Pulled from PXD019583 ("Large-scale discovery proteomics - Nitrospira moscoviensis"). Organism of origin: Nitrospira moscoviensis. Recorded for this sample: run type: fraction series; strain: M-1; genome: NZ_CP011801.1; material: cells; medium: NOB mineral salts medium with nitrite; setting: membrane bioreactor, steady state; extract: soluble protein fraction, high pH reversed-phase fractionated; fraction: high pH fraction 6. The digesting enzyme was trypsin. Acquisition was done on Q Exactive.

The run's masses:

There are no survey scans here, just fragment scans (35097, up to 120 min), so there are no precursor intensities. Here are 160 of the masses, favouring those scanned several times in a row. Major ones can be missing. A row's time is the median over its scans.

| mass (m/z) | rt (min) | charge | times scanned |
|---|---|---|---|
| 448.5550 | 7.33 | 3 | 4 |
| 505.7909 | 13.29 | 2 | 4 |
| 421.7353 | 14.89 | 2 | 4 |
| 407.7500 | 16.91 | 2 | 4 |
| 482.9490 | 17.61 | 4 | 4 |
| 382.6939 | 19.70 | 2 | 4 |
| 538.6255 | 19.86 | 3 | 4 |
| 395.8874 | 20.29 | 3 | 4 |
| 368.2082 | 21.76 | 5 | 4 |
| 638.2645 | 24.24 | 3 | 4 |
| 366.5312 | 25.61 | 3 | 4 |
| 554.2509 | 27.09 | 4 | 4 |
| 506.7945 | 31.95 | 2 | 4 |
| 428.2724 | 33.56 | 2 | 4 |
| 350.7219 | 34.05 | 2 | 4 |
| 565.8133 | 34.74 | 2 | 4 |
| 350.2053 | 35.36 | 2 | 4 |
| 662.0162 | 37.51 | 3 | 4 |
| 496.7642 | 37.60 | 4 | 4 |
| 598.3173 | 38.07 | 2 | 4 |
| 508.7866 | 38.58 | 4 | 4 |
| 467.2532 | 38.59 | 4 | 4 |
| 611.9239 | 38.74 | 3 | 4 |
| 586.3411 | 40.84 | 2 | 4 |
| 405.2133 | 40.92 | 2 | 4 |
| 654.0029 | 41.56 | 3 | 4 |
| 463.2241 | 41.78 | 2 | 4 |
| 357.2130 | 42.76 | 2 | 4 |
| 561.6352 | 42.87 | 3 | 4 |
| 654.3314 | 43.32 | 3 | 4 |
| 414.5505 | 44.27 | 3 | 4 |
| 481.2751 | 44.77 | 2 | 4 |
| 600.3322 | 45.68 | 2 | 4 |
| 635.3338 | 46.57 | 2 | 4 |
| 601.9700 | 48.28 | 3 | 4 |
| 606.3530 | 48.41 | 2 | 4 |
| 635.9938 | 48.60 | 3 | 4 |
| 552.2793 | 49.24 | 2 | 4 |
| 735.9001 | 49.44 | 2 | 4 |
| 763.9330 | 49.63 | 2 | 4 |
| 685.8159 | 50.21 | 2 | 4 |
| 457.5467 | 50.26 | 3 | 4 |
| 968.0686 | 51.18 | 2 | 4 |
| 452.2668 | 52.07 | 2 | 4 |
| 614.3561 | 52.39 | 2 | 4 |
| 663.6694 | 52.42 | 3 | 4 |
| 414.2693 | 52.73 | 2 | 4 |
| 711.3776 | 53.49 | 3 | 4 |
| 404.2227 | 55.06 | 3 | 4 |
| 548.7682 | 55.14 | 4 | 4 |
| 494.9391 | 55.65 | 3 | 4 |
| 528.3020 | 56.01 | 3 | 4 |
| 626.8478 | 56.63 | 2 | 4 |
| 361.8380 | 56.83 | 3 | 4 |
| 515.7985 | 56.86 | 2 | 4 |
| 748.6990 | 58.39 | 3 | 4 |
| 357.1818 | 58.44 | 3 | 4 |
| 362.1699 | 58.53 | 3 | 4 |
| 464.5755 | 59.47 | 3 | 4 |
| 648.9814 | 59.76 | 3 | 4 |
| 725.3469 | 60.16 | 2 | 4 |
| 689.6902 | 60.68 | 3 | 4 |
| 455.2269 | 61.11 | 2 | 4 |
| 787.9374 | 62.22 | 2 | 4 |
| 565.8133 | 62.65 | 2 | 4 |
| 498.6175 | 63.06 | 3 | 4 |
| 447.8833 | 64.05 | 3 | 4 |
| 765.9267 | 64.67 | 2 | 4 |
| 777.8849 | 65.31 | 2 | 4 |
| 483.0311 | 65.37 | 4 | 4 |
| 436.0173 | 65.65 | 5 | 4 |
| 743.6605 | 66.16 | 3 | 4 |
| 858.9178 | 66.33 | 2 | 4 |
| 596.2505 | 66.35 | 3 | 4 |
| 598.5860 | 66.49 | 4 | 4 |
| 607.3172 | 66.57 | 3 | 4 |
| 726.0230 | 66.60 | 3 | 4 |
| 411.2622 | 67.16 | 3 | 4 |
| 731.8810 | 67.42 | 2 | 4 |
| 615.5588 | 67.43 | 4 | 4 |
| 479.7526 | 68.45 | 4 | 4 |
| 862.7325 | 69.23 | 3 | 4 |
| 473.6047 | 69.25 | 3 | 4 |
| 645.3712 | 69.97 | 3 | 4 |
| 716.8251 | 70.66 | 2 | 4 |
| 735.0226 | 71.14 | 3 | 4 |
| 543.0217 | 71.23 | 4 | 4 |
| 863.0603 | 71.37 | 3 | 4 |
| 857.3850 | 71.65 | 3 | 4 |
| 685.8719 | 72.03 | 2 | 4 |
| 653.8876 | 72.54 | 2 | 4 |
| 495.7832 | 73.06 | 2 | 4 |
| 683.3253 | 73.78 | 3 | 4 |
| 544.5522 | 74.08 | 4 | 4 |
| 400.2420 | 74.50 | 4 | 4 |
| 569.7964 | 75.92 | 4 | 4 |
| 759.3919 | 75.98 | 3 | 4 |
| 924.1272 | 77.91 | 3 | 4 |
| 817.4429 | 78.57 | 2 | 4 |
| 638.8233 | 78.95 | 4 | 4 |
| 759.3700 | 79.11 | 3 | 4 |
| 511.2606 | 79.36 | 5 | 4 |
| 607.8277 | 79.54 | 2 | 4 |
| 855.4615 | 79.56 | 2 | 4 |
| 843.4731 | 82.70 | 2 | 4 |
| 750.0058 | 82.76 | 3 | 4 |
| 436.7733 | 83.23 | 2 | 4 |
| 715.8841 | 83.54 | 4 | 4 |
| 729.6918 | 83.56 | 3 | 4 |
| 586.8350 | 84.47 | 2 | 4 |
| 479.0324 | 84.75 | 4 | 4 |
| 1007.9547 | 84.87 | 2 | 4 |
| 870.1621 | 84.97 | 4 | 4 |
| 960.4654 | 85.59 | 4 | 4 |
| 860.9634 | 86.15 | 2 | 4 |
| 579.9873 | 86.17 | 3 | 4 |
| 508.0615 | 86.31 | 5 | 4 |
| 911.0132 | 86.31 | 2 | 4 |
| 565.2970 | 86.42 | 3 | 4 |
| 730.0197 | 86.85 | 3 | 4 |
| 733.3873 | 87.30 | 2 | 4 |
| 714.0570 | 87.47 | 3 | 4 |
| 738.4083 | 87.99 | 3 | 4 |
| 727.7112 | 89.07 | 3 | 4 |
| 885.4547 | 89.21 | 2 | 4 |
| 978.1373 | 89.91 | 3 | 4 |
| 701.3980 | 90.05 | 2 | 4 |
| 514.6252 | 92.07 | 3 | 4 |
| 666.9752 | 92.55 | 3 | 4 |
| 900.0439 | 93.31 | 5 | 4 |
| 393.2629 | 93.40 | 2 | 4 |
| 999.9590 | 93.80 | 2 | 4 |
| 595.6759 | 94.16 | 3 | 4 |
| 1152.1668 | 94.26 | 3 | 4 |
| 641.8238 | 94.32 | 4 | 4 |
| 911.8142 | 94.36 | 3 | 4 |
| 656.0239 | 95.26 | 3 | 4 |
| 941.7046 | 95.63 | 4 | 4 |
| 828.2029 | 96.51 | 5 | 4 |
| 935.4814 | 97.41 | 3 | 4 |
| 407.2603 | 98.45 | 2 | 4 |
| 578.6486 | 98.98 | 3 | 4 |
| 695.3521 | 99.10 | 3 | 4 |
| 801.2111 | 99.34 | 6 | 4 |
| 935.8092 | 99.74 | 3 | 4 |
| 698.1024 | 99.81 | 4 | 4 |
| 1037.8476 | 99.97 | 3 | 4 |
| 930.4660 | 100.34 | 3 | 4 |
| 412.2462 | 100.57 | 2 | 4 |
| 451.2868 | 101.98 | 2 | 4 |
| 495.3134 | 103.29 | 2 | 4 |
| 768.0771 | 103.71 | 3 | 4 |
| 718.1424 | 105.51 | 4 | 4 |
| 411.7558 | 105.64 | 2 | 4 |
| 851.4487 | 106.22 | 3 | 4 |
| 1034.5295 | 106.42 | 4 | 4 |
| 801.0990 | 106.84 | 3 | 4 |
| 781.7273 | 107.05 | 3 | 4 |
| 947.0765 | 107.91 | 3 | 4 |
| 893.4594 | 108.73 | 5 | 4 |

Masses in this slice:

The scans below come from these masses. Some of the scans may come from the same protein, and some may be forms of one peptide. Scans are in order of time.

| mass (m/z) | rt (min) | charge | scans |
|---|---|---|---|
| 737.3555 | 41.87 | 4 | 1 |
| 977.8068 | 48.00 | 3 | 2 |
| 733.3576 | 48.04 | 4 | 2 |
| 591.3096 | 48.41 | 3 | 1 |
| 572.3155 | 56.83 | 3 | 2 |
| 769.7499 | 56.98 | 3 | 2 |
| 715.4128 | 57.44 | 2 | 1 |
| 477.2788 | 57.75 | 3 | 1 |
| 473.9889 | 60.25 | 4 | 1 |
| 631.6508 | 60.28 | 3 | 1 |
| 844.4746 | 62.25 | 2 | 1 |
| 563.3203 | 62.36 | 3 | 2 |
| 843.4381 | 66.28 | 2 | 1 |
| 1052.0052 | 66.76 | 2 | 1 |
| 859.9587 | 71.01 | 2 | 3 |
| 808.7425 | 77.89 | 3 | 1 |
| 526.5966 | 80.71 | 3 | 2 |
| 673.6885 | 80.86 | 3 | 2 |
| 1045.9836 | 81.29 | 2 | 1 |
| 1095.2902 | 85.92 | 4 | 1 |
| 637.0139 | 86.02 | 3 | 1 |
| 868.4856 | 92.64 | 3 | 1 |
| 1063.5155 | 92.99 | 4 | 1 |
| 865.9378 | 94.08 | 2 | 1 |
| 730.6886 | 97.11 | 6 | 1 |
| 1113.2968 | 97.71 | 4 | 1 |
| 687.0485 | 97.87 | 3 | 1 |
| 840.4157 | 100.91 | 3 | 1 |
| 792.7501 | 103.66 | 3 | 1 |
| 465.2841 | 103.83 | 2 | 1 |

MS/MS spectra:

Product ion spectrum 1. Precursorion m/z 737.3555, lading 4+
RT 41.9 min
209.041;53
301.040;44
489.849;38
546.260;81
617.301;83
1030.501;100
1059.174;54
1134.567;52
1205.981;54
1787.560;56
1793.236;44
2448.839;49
ID: SAHHLALGM(+15.99)VTPQESAAQAPTGSAAGGAADR
P(correct): 0.60
Labelled peaks:
546.260 y6
617.301 y7
1030.501 y12
1134.567 b11

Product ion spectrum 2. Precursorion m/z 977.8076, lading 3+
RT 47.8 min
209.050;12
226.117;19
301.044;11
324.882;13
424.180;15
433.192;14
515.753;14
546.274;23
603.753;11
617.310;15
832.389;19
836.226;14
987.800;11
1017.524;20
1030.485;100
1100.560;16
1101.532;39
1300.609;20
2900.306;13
ID: SAHHLALGMVTPQESAAQAPTGSAAGGAADR at M+1
P(correct): 0.90
Labelled peaks:
832.389 y10
1030.485 y12
515.753 y12++
1101.532 y13
1300.609 y15
433.192 b4
546.274 b5
617.310 b6
1017.524 b10
1100.560 b11-H2O
226.117 int. PQ

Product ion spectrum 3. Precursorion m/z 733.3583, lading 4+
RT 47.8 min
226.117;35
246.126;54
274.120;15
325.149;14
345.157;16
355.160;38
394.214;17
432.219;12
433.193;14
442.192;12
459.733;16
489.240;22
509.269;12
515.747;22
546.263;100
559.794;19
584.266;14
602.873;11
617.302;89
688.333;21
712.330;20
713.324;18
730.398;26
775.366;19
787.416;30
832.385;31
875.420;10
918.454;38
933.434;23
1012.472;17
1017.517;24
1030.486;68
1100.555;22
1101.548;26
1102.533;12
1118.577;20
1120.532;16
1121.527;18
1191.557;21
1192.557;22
ID: SAHHLALGMVTPQESAAQAPTGSAAGGAADR
P(correct): 0.99
Labelled peaks:
432.219 y4
489.240 y5
546.263 y6
617.302 y7
688.333 y8
775.366 y9
832.385 y10
933.434 y11
1030.486 y12
515.747 y12++
433.193 b4
730.398 b7
787.416 b8
394.214 b8++
918.454 b9
459.733 b9++
1017.517 b10
509.269 b10++
1118.577 b11
559.794 b11++
1012.472 y12-H2O
1100.555 b11-H2O
226.117 int. PQ
355.160 int. PQE
442.192 int. PQES
584.266 int. PQESAA

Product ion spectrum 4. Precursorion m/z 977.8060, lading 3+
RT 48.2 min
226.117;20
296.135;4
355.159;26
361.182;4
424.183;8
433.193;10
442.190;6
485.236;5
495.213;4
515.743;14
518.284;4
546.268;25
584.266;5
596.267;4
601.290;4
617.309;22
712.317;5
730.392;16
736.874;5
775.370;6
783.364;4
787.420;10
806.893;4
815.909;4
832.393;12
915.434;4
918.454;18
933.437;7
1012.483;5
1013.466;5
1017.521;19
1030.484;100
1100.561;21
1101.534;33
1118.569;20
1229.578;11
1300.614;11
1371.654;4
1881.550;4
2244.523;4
ID: SAHHLALGMVTPQESAAQAPTGSAAGGAADR at M+1
P(correct): 0.99
Labelled peaks:
361.182 y3
775.370 y9
832.393 y10
933.437 y11
1030.484 y12
515.743 y12++
1101.534 y13
1229.578 y14
1300.614 y15
1371.654 y16
296.135 b3
433.193 b4
546.268 b5
617.309 b6
730.392 b7
787.420 b8
918.454 b9
1017.521 b10
1118.569 b11
736.874 b14++
815.909 b16++
915.434 b18++
1012.483 y12-H2O
1013.466 y12-NH3
1100.561 b11-H2O
806.893 b16-H2O++
518.284 a5
226.117 int. PQ
355.159 int. PQE
442.190 int. PQES
485.236 int. PTGSAA
584.266 int. PQESAA

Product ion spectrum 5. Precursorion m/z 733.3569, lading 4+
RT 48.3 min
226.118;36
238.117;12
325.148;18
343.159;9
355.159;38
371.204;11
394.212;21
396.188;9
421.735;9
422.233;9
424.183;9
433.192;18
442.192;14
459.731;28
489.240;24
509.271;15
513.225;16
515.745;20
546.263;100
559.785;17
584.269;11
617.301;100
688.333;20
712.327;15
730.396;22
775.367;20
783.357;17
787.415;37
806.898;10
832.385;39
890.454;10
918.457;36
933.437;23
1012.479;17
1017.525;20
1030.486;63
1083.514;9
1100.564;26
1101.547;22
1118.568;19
The same precursor as scan 3 and at about the same time. Shared peaks include that scan's y6, y7, y8, y9, y10, y11, y12 and y12++.
ID: SAHHLALGMVTPQESAAQAPTGSAAGGAADR
P(correct): 0.99
Labelled peaks:
489.240 y5
546.263 y6
617.301 y7
688.333 y8
775.367 y9
832.385 y10
933.437 y11
1030.486 y12
515.745 y12++
433.192 b4
730.396 b7
787.415 b8
394.212 b8++
918.457 b9
459.731 b9++
1017.525 b10
509.271 b10++
1118.568 b11
559.785 b11++
1012.479 y12-H2O
1083.514 y13-H2O
1100.564 b11-H2O
806.898 b16-H2O++
226.118 int. PQ
343.159 int. PTGS
355.159 int. PQE
442.192 int. PQES
513.225 int. PQESA
584.269 int. PQESAA

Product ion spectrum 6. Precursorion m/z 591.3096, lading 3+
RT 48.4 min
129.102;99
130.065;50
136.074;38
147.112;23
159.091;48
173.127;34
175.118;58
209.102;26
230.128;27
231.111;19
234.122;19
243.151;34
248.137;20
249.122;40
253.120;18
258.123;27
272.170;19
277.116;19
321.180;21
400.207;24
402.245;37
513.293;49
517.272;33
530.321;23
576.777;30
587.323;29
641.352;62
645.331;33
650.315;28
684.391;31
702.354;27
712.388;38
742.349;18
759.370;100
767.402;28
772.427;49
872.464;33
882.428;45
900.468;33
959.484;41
ID: RGWIQATSINQDNIR
P(correct): 0.99
Labelled peaks:
175.118 y1
402.245 y3
517.272 y4
645.331 y5
759.370 y6
872.464 y7
959.484 y8
400.207 b3
513.293 b4
641.352 b5
321.180 b5++
712.388 b6
900.468 b8
742.349 y6-NH3
684.391 a6
159.091 immonium W

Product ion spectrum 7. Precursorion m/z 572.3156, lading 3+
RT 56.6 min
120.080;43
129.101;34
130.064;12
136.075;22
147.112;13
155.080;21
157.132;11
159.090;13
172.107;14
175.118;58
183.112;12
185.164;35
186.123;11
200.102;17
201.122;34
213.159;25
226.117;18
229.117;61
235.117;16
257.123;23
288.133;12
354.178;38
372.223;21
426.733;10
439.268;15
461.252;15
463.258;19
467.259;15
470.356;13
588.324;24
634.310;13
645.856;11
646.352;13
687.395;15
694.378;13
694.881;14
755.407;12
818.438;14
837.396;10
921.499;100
ID: LDVPGAQLPHVHYLR
P(correct): 0.99
Labelled peaks:
175.118 y1
588.324 y4
687.395 y5
921.499 y7
461.252 y7++
645.856 y11++
694.378 y12++
463.258 y12+++
229.117 b2
201.122 a2
226.117 int. PGA
257.123 int. GAQ
354.178 int. PGAQ
467.259 int. PGAQL
634.310 int. PHVHY
136.075 immonium Y
646.352 y11++ 13C
694.881 y12++ 13C

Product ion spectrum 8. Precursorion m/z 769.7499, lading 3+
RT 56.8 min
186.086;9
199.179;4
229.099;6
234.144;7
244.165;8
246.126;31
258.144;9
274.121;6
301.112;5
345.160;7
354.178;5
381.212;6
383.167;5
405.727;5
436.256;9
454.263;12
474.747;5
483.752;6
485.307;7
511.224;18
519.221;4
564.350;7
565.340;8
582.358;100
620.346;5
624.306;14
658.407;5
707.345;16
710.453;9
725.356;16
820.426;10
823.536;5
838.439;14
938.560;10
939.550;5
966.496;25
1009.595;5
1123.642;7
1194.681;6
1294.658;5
ID: TGSHQITIQFANADLKPPIQK
P(correct): 0.99
Labelled peaks:
485.307 y4
582.358 y5
710.453 y6
823.536 y7
938.560 y8
1009.595 y9
1123.642 y10
1194.681 y11
383.167 b4
511.224 b5
624.306 b6
725.356 b7
838.439 b8
966.496 b9
483.752 b9++
258.144 y2-NH3
707.345 b7-H2O
354.178 b7-H2O++
820.426 b8-H2O
474.747 b9-H2O++
186.086 int. AN
301.112 int. NAD
436.256 int. PPIQ
454.263 int. DLKP

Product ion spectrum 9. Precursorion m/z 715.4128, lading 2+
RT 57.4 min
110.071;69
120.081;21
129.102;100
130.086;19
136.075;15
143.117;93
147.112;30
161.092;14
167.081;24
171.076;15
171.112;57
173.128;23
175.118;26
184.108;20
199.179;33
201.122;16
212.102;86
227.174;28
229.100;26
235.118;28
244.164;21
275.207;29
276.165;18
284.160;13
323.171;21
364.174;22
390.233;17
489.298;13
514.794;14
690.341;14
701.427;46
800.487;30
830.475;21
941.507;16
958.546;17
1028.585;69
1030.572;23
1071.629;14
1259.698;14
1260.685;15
ID: AVTSLQDLLVDKK
P(correct): 0.99
Labelled peaks:
147.112 y1
275.207 y2
390.233 y3
489.298 y4
958.546 y8
1071.629 y9
1259.698 y11
171.112 b2
941.507 b9
129.102 y1-H2O
130.086 y1-NH3
143.117 a2
244.164 a3

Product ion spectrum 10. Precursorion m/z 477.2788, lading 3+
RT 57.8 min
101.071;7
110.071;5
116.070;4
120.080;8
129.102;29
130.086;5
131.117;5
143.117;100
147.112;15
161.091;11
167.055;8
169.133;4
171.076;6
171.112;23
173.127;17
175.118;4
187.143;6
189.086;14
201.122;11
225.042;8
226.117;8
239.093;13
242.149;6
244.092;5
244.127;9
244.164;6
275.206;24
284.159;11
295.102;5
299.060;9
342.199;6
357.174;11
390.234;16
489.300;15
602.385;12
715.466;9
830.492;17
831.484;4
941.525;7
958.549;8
The same neutral mass as scan 9, at another charge and at about the same time. The peaks in common include scan 9's b2, b9, y1, y2, y3, y4 and y8.
ID: AVTSLQDLLVDKK
P(correct): 0.99
Labelled peaks:
147.112 y1
275.206 y2
390.234 y3
489.300 y4
602.385 y5
715.466 y6
830.492 y7
958.549 y8
171.112 b2
941.525 b9
129.102 y1-H2O
130.086 y1-NH3
143.117 a2
244.164 a3
161.091 int. TS-CO
171.076 int. TS-H2O
173.127 int. VT-CO
189.086 int. TS
201.122 int. VT
242.149 int. LQ
244.092 int. QD
244.127 int. DK
342.199 int. DLL
357.174 int. LQD
101.071 immonium Q

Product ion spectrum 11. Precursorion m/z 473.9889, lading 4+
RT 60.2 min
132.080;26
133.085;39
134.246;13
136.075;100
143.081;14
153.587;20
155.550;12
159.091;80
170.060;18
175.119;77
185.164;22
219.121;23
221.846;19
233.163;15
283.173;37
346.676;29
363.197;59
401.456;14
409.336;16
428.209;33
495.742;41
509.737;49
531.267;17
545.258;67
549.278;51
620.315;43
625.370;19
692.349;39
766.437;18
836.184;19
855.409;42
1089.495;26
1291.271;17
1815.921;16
ID: SHRPVDYYALAAWSTR
P(correct): 0.99
Labelled peaks:
175.119 y1
363.197 y3
549.278 y4
620.315 y5
692.349 b6
346.676 b6++
855.409 b7
428.209 b7++
509.737 b8++
1089.495 b9
545.258 b9++
531.267 y4-H2O
143.081 int. AA
136.075 immonium Y
159.091 immonium W

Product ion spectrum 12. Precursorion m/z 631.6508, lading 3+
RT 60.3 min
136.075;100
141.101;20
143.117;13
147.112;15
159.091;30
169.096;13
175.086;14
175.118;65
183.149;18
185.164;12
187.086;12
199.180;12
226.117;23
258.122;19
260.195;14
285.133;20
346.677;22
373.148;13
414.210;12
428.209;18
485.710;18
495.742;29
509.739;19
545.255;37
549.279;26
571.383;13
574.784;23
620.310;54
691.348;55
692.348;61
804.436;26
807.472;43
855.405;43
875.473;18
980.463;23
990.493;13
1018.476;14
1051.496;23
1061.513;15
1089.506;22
Same neutral mass as scan 11, in a different charge state and at about the same time. The peaks in common include scan 11's b7, b7++, b8++, b9, b9++, y1, y4 and y5.
ID: SHRPVDYYALAAWSTR
P(correct): 0.99
Labelled peaks:
175.118 y1
549.279 y4
620.310 y5
691.348 y6
804.436 y7
875.473 y8
692.348 b6
346.677 b6++
855.405 b7
428.209 b7++
1018.476 b8
509.739 b8++
1089.506 b9
545.255 b9++
1061.513 a9
258.122 int. AW
136.075 immonium Y
159.091 immonium W

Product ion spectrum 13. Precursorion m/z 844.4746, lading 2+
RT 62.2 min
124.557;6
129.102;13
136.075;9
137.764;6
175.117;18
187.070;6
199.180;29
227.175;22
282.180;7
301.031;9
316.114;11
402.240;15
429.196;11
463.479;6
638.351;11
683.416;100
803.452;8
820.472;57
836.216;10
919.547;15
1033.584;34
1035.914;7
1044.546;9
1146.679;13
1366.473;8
ID: LLADELNVHPAIVAGR
P(correct): 0.99
Labelled peaks:
175.117 y1
402.240 y4
683.416 y7
820.472 y8
919.547 y9
1033.584 y10
1146.679 y11
638.351 y12++
227.175 b2
803.452 y8-NH3
199.180 a2
187.070 int. AD
282.180 int. PAI
316.114 int. ADE
429.196 int. LADE

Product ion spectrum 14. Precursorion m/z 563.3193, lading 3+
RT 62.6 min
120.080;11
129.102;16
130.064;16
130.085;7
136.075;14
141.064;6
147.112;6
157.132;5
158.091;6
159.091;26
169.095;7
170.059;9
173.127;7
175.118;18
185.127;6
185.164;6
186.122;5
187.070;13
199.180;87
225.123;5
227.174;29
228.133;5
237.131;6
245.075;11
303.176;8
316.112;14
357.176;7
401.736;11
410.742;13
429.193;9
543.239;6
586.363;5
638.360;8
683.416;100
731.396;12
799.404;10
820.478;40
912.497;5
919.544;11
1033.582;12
Same neutral mass as scan 13, at another charge and at about the same time. Recurring here: that scan's b2, y1, y7, y8, y9, y10 and y12++.
ID: LLADELNVHPAIVAGR
P(correct): 0.99
Labelled peaks:
175.118 y1
303.176 y3
586.363 y6
683.416 y7
820.478 y8
410.742 y8++
919.544 y9
1033.582 y10
638.360 y12++
731.396 y14++
227.174 b2
158.091 y1-NH3
199.180 a2
157.132 int. LA-CO
169.095 int. PA
185.127 int. LA
187.070 int. AD
228.133 int. LN
245.075 int. DE
316.112 int. ADE
357.176 int. ELN
429.193 int. LADE

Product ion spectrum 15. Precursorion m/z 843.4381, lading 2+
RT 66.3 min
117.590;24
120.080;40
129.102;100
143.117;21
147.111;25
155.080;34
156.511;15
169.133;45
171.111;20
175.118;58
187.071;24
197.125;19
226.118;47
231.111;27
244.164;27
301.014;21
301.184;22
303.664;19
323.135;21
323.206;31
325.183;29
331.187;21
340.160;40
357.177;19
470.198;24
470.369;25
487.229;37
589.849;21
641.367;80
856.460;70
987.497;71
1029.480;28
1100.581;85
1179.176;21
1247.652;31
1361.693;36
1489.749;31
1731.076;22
ID: VPGANFLMSQPIQQR
P(correct): 0.99
Labelled peaks:
175.118 y1
641.367 y5
856.460 y7
987.497 y8
1100.581 y9
1247.652 y10
1361.693 y11
1489.749 y13
197.125 b2
325.183 b4
169.133 a2
155.080 int. PG
226.118 int. QP
340.160 int. PGAN
487.229 int. PGANF
120.080 immonium F

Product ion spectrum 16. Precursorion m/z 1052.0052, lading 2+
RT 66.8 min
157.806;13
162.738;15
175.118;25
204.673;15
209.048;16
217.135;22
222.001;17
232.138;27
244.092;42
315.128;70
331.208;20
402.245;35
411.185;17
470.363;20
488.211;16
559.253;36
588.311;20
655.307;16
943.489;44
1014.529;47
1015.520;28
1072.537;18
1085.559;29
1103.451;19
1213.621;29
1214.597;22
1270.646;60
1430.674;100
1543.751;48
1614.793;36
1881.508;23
ID: MLNEAIC(+57.02)GGAAAGQGLGEAVGR at M+1
P(correct): 0.99
Labelled peaks:
175.118 y1
232.138 y2
331.208 y3
402.245 y4
588.311 y6
943.489 y10
1014.529 y11
1085.559 y12
1213.621 y14
1270.646 y15
1430.674 y16
1543.751 y17
1614.793 y18
488.211 b4
559.253 b5
655.307 b6-NH3
217.135 a2
244.092 int. NE
315.128 int. NEA

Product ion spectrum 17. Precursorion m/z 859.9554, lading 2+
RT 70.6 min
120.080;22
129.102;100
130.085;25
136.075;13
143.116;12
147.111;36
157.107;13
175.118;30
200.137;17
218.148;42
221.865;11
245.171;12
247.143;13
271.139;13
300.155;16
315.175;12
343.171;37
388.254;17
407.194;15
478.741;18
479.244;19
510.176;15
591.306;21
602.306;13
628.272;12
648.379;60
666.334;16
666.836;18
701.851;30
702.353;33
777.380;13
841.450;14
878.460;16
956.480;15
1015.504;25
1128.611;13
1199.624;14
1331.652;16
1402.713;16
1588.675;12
ID: KYDLALHDVFEAVAK
P(correct): 0.99
Labelled peaks:
147.111 y1
218.148 y2
388.254 y4
878.460 y8
1015.504 y9
1128.611 y10
1199.624 y11
407.194 b3
591.306 b5
841.450 b7
956.480 b8
478.741 b8++
1331.652 b11
666.334 b11++
1402.713 b12
701.851 b12++
129.102 y1-H2O
130.085 y1-NH3
200.137 y2-H2O
247.143 int. VF
300.155 int. DLA
120.080 immonium F
136.075 immonium Y
479.244 b8++ 13C
666.836 b11++ 13C
702.353 b12++ 13C

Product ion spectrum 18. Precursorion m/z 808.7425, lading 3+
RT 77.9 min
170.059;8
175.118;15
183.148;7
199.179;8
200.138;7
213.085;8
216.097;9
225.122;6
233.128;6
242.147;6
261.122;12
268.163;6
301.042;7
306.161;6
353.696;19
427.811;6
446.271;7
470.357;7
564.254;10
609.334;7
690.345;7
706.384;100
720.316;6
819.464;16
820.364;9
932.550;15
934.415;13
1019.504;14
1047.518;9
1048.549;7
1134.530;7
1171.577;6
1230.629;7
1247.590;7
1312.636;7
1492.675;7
ID: FRMEQQNLSQNDLIPYLGTR at M+1
P(correct): 0.98
Labelled peaks:
175.118 y1
446.271 y4
609.334 y5
706.384 y6
353.696 y6++
819.464 y7
932.550 y8
564.254 b4
820.364 b6
934.415 b7
1134.530 b9
216.097 int. SQ
233.128 int. PY-CO
261.122 int. PY

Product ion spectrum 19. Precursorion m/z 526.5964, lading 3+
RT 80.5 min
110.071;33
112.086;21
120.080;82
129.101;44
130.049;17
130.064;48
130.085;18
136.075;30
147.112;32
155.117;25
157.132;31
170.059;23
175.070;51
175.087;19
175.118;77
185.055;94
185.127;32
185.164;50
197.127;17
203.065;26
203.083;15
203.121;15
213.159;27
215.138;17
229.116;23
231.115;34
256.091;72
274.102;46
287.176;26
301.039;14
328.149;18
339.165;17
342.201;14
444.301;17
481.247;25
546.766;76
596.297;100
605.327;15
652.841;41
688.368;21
ID: DSALVMAAMDELRR
P(correct): 0.99
Labelled peaks:
175.118 y1
444.301 y3
287.176 y4++
688.368 y5
481.247 y8++
546.766 y9++
596.297 y10++
652.841 y11++
203.065 b2
274.102 b3
185.055 b2-H2O
256.091 b3-H2O
175.070 a2
157.132 int. AL-CO
185.127 int. AL
185.164 int. LV-CO
203.083 int. MA
203.121 int. VM-CO
213.159 int. LV
231.115 int. VM
112.086 immonium R-NH3

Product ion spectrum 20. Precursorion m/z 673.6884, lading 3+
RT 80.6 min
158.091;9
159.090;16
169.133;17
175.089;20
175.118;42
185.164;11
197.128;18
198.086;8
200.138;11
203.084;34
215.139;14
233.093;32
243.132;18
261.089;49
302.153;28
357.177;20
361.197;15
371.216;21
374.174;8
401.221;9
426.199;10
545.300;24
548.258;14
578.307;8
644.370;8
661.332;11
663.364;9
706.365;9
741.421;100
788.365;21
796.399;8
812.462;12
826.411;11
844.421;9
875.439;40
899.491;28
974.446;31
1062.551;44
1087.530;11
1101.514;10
ID: MAVVLDNTIYSAPVIQER
P(correct): 0.99
Labelled peaks:
175.118 y1
545.300 y4
644.370 y5
741.421 y6
371.216 y6++
812.462 y7
899.491 y8
1062.551 y9
203.084 b2
302.153 b3
401.221 b4
844.421 b8
158.091 y1-NH3
826.411 b8-H2O
175.089 a2
169.133 int. PV-CO
197.128 int. PV
215.139 int. TI

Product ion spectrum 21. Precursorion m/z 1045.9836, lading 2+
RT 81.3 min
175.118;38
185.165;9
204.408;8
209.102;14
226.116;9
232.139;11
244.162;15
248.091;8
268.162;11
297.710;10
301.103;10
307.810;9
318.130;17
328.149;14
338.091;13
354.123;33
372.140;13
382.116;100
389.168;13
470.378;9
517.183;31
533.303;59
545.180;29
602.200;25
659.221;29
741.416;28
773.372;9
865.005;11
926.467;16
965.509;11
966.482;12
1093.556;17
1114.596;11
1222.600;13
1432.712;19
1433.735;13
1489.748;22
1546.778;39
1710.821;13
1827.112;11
ID: C(+39.99)THYGGPLEQGLFDGTTVR
P(correct): 0.70
Labelled peaks:
175.118 y1
533.303 y5
965.509 y9
1093.556 y10
1222.600 y11
1489.748 y14
1546.778 y15
382.116 b3
545.180 b4
602.200 b5
659.221 b6
354.123 a3
517.183 a4
268.162 int. GPL

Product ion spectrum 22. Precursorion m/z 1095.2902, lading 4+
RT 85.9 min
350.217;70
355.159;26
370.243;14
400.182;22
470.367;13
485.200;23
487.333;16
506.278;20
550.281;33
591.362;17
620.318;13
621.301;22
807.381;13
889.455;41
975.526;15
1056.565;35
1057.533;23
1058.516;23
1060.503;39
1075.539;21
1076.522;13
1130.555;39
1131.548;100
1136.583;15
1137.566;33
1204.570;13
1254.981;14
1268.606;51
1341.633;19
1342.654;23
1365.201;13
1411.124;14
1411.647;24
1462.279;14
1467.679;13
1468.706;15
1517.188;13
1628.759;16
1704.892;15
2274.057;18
ID: SELGNDPQEPNASDPVVLLKPMDEWTTAGTKPELDDAIRK at M+1
P(correct): 0.50
Could also be: SELGNDPQEPN(+0.98)ASDPVVLLKPMDEWTTAGTKPELDDAIRK (0.05)
Labelled peaks (best match):
487.333 y4
1056.565 y9
1462.279 y26++
1136.583 y31+++

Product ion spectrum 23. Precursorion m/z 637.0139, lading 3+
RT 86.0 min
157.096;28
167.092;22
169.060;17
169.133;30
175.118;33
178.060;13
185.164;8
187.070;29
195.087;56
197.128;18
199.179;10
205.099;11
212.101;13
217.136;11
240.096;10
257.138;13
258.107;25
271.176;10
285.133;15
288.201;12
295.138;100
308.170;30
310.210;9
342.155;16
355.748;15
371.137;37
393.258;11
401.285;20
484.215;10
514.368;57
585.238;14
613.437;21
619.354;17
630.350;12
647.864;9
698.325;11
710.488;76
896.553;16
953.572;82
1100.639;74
ID: EGAMLLGHFGGEPVLLIR
P(correct): 0.99
Labelled peaks:
175.118 y1
288.201 y2
401.285 y3
514.368 y4
613.437 y5
710.488 y6
355.748 y6++
896.553 y8
953.572 y9
1100.639 y10
619.354 y11++
647.864 y12++
187.070 b2
258.107 b3
271.176 y2-NH3
169.060 b2-H2O
240.096 b3-H2O
371.137 b4-H2O
484.215 b5-H2O
167.092 int. GH-CO
169.133 int. PV-CO
195.087 int. GH
197.128 int. PV
257.138 int. HF-CO
285.133 int. HF
308.170 int. LGH
310.210 int. PVL
342.155 int. GHF

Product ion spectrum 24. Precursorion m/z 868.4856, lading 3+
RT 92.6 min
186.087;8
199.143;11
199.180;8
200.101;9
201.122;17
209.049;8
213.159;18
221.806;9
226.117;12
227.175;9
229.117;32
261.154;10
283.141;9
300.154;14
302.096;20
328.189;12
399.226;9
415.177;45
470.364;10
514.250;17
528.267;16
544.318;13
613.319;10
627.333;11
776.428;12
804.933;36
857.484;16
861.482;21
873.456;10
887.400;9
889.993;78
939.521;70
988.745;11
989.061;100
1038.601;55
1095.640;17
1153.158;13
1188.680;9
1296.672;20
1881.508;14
ID: LDADLVVVGIGVRPNVELAEQAGLR
P(correct): 0.99
Labelled peaks:
544.318 y5
857.484 y8
1296.672 y12
776.428 y14++
804.933 y15++
861.482 y16++
889.993 y17++
939.521 y18++
989.061 y19++
1038.601 y20++
229.117 b2
300.154 b3
415.177 b4
528.267 b5
627.333 b6
201.122 a2
199.143 int. VV
200.101 int. QA
213.159 int. LV
302.096 int. DAD

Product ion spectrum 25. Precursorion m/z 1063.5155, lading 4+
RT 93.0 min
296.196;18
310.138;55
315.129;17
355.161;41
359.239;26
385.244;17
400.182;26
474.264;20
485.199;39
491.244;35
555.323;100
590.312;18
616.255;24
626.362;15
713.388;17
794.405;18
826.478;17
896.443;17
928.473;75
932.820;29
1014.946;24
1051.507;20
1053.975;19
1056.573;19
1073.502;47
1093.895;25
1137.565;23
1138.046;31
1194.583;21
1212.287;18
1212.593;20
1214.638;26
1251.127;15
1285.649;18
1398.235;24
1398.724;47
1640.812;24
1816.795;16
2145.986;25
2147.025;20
ID: SELGNDPQEPNASDPVVLLKPMDEWTTAGTKPELDDAIR at M+2
P(correct): 0.50
Could also be: SELGNDPQEPN(+0.98)ASDPVVLLKPMDEWTTAGTKPELDDAIR at M+1 (0.35)
Labelled peaks (best match):
359.239 y3
474.264 y4
928.473 y8
1056.573 y9
1214.638 y11
2145.986 y19
1073.502 y19++
1137.565 y20++
1398.235 y25++
1093.895 y30+++
616.255 b6
296.196 int. PVV
355.161 int. PQE
400.182 int. LGND
485.199 int. PNASD

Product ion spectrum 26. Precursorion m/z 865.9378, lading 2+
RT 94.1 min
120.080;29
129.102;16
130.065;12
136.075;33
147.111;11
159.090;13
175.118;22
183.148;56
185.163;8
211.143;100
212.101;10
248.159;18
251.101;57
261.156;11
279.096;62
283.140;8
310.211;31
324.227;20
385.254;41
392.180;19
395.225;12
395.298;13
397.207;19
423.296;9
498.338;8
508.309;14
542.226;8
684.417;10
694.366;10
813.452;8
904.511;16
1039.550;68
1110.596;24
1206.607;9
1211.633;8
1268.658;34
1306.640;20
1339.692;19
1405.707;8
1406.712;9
ID: DYLAGTAPEEWIPLR
P(correct): 0.99
Labelled peaks:
175.118 y1
385.254 y3
498.338 y4
684.417 y5
813.452 y6
1039.550 y8
1110.596 y9
1211.633 y10
1268.658 y11
1339.692 y12
279.096 b2
392.180 b3
251.101 a2
542.226 int. PEEW
136.075 immonium Y
159.090 immonium W
Likely interfering peptide: IPLVTGDEPIADIFTK, charge 2, m/z 864.97; its peaks: y1 147.111, b2 211.143, y2 248.159, b3 324.227, y3 395.225, b4 423.296, y4 508.309, y8 904.511, y12 1306.640, y13 1405.707

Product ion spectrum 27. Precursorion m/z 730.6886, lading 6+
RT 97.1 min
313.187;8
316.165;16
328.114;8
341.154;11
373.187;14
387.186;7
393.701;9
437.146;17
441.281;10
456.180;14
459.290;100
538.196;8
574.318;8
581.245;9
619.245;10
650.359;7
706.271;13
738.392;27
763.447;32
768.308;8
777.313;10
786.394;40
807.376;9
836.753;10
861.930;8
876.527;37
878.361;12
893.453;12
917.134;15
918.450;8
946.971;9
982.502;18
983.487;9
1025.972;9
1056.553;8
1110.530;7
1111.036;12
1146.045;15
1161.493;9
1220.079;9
ID: no reliable match

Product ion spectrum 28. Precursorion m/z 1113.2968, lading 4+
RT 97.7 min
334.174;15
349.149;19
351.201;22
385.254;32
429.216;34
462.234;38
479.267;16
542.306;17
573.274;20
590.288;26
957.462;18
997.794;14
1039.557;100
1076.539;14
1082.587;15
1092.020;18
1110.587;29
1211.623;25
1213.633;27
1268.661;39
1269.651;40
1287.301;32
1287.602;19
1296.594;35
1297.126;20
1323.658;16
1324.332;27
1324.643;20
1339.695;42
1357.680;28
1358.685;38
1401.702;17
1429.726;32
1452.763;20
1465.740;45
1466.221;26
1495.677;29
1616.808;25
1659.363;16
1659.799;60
ID: LGYQQPVTMISADDAGPYDRPN(+0.98)ISKDYLAGTAPEEWIPLR at M+1
P(correct): 0.60
Could also be: LGYQQPVTMISADDAGPYDRPNISKDYLAGTAPEEWIPLR at M+2 (0.30)
Labelled peaks (best match):
385.254 y3
1039.557 y8
1110.587 y9
1211.623 y10
1268.661 y11
1339.695 y12
1452.763 y13
1401.702 y24++
1465.740 y26++
1659.799 y30++
1287.301 y35+++
334.174 b3
462.234 b4
590.288 b5
573.274 b5-NH3
1287.602 b24-NH3++
349.149 int. GYQ
429.216 int. PVTM

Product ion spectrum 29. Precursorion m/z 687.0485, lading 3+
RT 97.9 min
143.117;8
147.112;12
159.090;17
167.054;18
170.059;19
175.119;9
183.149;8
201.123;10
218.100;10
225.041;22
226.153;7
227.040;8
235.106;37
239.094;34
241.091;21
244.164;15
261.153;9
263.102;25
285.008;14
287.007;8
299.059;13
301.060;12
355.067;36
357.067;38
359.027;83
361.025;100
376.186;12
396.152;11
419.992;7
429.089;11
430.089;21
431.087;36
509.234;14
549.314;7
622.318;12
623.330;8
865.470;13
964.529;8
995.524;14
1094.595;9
ID: DFLLQHGIAVVIEEHLPK at M+1
P(correct): 0.90
Labelled peaks:
147.112 y1
244.164 y2
865.470 y7
263.102 b2
376.186 b3
995.524 b9
1094.595 b10
226.153 y2-H2O
235.106 a2

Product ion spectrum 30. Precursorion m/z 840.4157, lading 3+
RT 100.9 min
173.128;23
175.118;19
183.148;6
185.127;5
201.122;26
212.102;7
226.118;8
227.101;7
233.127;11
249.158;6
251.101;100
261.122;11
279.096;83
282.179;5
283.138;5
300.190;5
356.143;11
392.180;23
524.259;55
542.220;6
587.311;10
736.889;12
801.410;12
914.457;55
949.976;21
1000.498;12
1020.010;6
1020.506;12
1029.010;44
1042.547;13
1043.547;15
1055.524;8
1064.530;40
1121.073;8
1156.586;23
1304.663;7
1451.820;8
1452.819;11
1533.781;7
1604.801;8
Compared with scan 26, this peptide measures about 788.36 Da heavier. Shared peaks include that scan's b2, b3 and y1.
ID: DYLAGTAPEEWIPLRAPDWYR
P(correct): 0.99
Labelled peaks:
175.118 y1
524.259 y3
587.311 y9++
736.889 y11++
801.410 y12++
914.457 y14++
949.976 y15++
1000.498 y16++
1029.010 y17++
1064.530 y18++
1121.073 y19++
279.096 b2
392.180 b3
1156.586 y9-NH3
1020.010 y17-H2O++
1020.506 y17-NH3++
1055.524 y18-H2O++
251.101 a2
185.127 int. LA
227.101 int. PE
356.143 int. PEE
542.220 int. PEEW

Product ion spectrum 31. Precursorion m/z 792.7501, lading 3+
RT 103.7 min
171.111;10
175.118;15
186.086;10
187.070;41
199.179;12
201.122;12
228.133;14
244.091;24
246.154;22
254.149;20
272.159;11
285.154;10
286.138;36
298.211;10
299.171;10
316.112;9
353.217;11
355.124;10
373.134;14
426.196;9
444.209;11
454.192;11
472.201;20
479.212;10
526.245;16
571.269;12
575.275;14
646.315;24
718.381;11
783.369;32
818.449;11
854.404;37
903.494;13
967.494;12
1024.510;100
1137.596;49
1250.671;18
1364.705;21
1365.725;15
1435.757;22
ID: VGEGEVVATVANLIGLAHAAEEAR
P(correct): 0.99
Labelled peaks:
175.118 y1
246.154 y2
575.275 y5
646.315 y6
783.369 y7
854.404 y8
967.494 y9
1024.510 y10
1137.596 y11
1250.671 y12
1435.757 y14
718.381 y14++
903.494 y18++
286.138 b3
472.201 b5
571.269 b6
454.192 b5-H2O
444.209 a5
171.111 int. VA
186.086 int. AN
187.070 int. GE
201.122 int. TV
228.133 int. NL
244.091 int. GEG
254.149 int. VAT-H2O
272.159 int. VAT
285.154 int. VAN
299.171 int. ANL
316.112 int. EGE
373.134 int. GEGE

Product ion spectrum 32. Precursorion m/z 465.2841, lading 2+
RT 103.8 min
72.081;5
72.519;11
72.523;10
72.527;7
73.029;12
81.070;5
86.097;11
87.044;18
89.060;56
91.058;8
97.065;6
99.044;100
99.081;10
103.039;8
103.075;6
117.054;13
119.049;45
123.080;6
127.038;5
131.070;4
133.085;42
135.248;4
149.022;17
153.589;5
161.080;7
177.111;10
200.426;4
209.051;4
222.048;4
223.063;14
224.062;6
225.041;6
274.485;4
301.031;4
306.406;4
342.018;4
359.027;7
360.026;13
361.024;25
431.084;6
ID: no peptide assigned

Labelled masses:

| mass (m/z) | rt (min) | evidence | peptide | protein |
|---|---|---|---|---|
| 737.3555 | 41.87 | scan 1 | SAHHLALGM(+15.99)VTPQESAAQAPTGSAAGGAADR (uncertain) | Uncharacterized protein (A0A0K2G7T6), if the peptide is right |
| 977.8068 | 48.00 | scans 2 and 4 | SAHHLALGMVTPQESAAQAPTGSAAGGAADR at M+1 | Uncharacterized protein (A0A0K2G7T6) |
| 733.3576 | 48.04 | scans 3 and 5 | SAHHLALGMVTPQESAAQAPTGSAAGGAADR | Uncharacterized protein (A0A0K2G7T6) |
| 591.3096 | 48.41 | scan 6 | RGWIQATSINQDNIR | Putative transcription regulator with HTH domain (A0A0K2GIE3) |
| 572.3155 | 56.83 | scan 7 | LDVPGAQLPHVHYLR | Ferredoxin--NAD(+) reductase (A0A0K2GA10) |
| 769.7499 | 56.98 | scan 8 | TGSHQITIQFANADLKPPIQK | secD |
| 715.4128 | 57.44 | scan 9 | AVTSLQDLLVDKK | secD |
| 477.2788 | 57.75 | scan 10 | AVTSLQDLLVDKK | secD |
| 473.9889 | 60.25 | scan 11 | SHRPVDYYALAAWSTR | Putative transcription regulator with HTH domain (A0A0K2GIE3) |
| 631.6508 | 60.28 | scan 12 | SHRPVDYYALAAWSTR | Putative transcription regulator with HTH domain (A0A0K2GIE3) |
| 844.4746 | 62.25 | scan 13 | LLADELNVHPAIVAGR | Putative transcription regulator with HTH domain (A0A0K2GIE3) |
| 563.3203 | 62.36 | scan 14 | LLADELNVHPAIVAGR | Putative transcription regulator with HTH domain (A0A0K2GIE3) |
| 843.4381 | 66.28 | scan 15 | VPGANFLMSQPIQQR | czcA |
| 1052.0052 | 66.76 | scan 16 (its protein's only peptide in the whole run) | MLNEAIC(+57.02)GGAAAGQGLGEAVGR at M+1 | Uncharacterized protein (A0A0K2GJG6) (rests on one peptide) |
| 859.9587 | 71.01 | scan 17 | KYDLALHDVFEAVAK | czcA |
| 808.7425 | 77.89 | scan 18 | FRMEQQNLSQNDLIPYLGTR at M+1 | Putative transcription regulator with HTH domain (A0A0K2GIE3) |
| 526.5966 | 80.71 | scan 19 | DSALVMAAMDELRR | mutS |
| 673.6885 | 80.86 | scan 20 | MAVVLDNTIYSAPVIQER | secD |
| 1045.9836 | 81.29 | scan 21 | C(+39.99)THYGGPLEQGLFDGTTVR (uncertain) | Ferredoxin--NAD(+) reductase (A0A0K2GA10), if the peptide is right |
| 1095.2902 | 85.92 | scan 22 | SELGNDPQEPNASDPVVLLKPMDEWTTAGTKPELDDAIRK at M+1 (uncertain) | czcA, if the peptide is right |
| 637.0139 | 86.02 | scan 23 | EGAMLLGHFGGEPVLLIR | Ferredoxin--NAD(+) reductase (A0A0K2GA10) |
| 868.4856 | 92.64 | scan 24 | LDADLVVVGIGVRPNVELAEQAGLR | Ferredoxin--NAD(+) reductase (A0A0K2GA10) |
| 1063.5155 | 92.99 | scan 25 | SELGNDPQEPNASDPVVLLKPMDEWTTAGTKPELDDAIR at M+2 (uncertain) | czcA |
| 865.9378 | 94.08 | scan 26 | DYLAGTAPEEWIPLR | Ferredoxin--NAD(+) reductase (A0A0K2GA10) |
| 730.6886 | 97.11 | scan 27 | not assigned | - |
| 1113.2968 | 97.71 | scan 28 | LGYQQPVTMISADDAGPYDRPN(+0.98)ISKDYLAGTAPEEWIPLR at M+1 (uncertain) | Ferredoxin--NAD(+) reductase (A0A0K2GA10) |
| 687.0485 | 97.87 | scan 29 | DFLLQHGIAVVIEEHLPK at M+1 | Putative transcription regulator with HTH domain (A0A0K2GIE3) |
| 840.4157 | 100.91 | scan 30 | DYLAGTAPEEWIPLRAPDWYR | Ferredoxin--NAD(+) reductase (A0A0K2GA10) |
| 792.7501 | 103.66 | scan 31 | VGEGEVVATVANLIGLAHAAEEAR | mutS |
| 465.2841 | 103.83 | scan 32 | not assigned | - |

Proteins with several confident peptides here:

- Scans 6, 11, 12, 13, 14, 18 and 29: 5 peptides of Putative transcription regulator with HTH domain (NITMOv2_4357, A0A0K2GIE3). These scans cover residues 77-96, 154-168, 196-211, 253-270 and 368-383 of its 413 residues.
- Scans 7, 23, 24, 26, 28 and 30: 6 peptides of Ferredoxin--NAD(+) reductase (NITMOv2_1384, A0A0K2GA10). These scans cover residues 26-43, 150-195, 241-255 and 351-375 of its 519 residues. Scan 21 may belong here too.
- Scans 8, 9, 10 and 20: 3 peptides of Protein translocase subunit SecD (secD, A0A0K2GGE0). These scans cover residues 75-87, 96-116 and 316-333 of its 547 residues.
- Scans 15, 17 and 25: 3 peptides of Cation efflux system protein CzcA (czcA, A0A0K2GDU9). These scans cover residues 205-219, 611-649 and 655-669 of its 1055 residues. Scan 22 may belong here too.
- Scans 19 and 31: 2 peptides of Endonuclease MutS2 (mutS, A0A0K2GA17). These scans cover residues 101-114 and 686-709 of its 809 residues.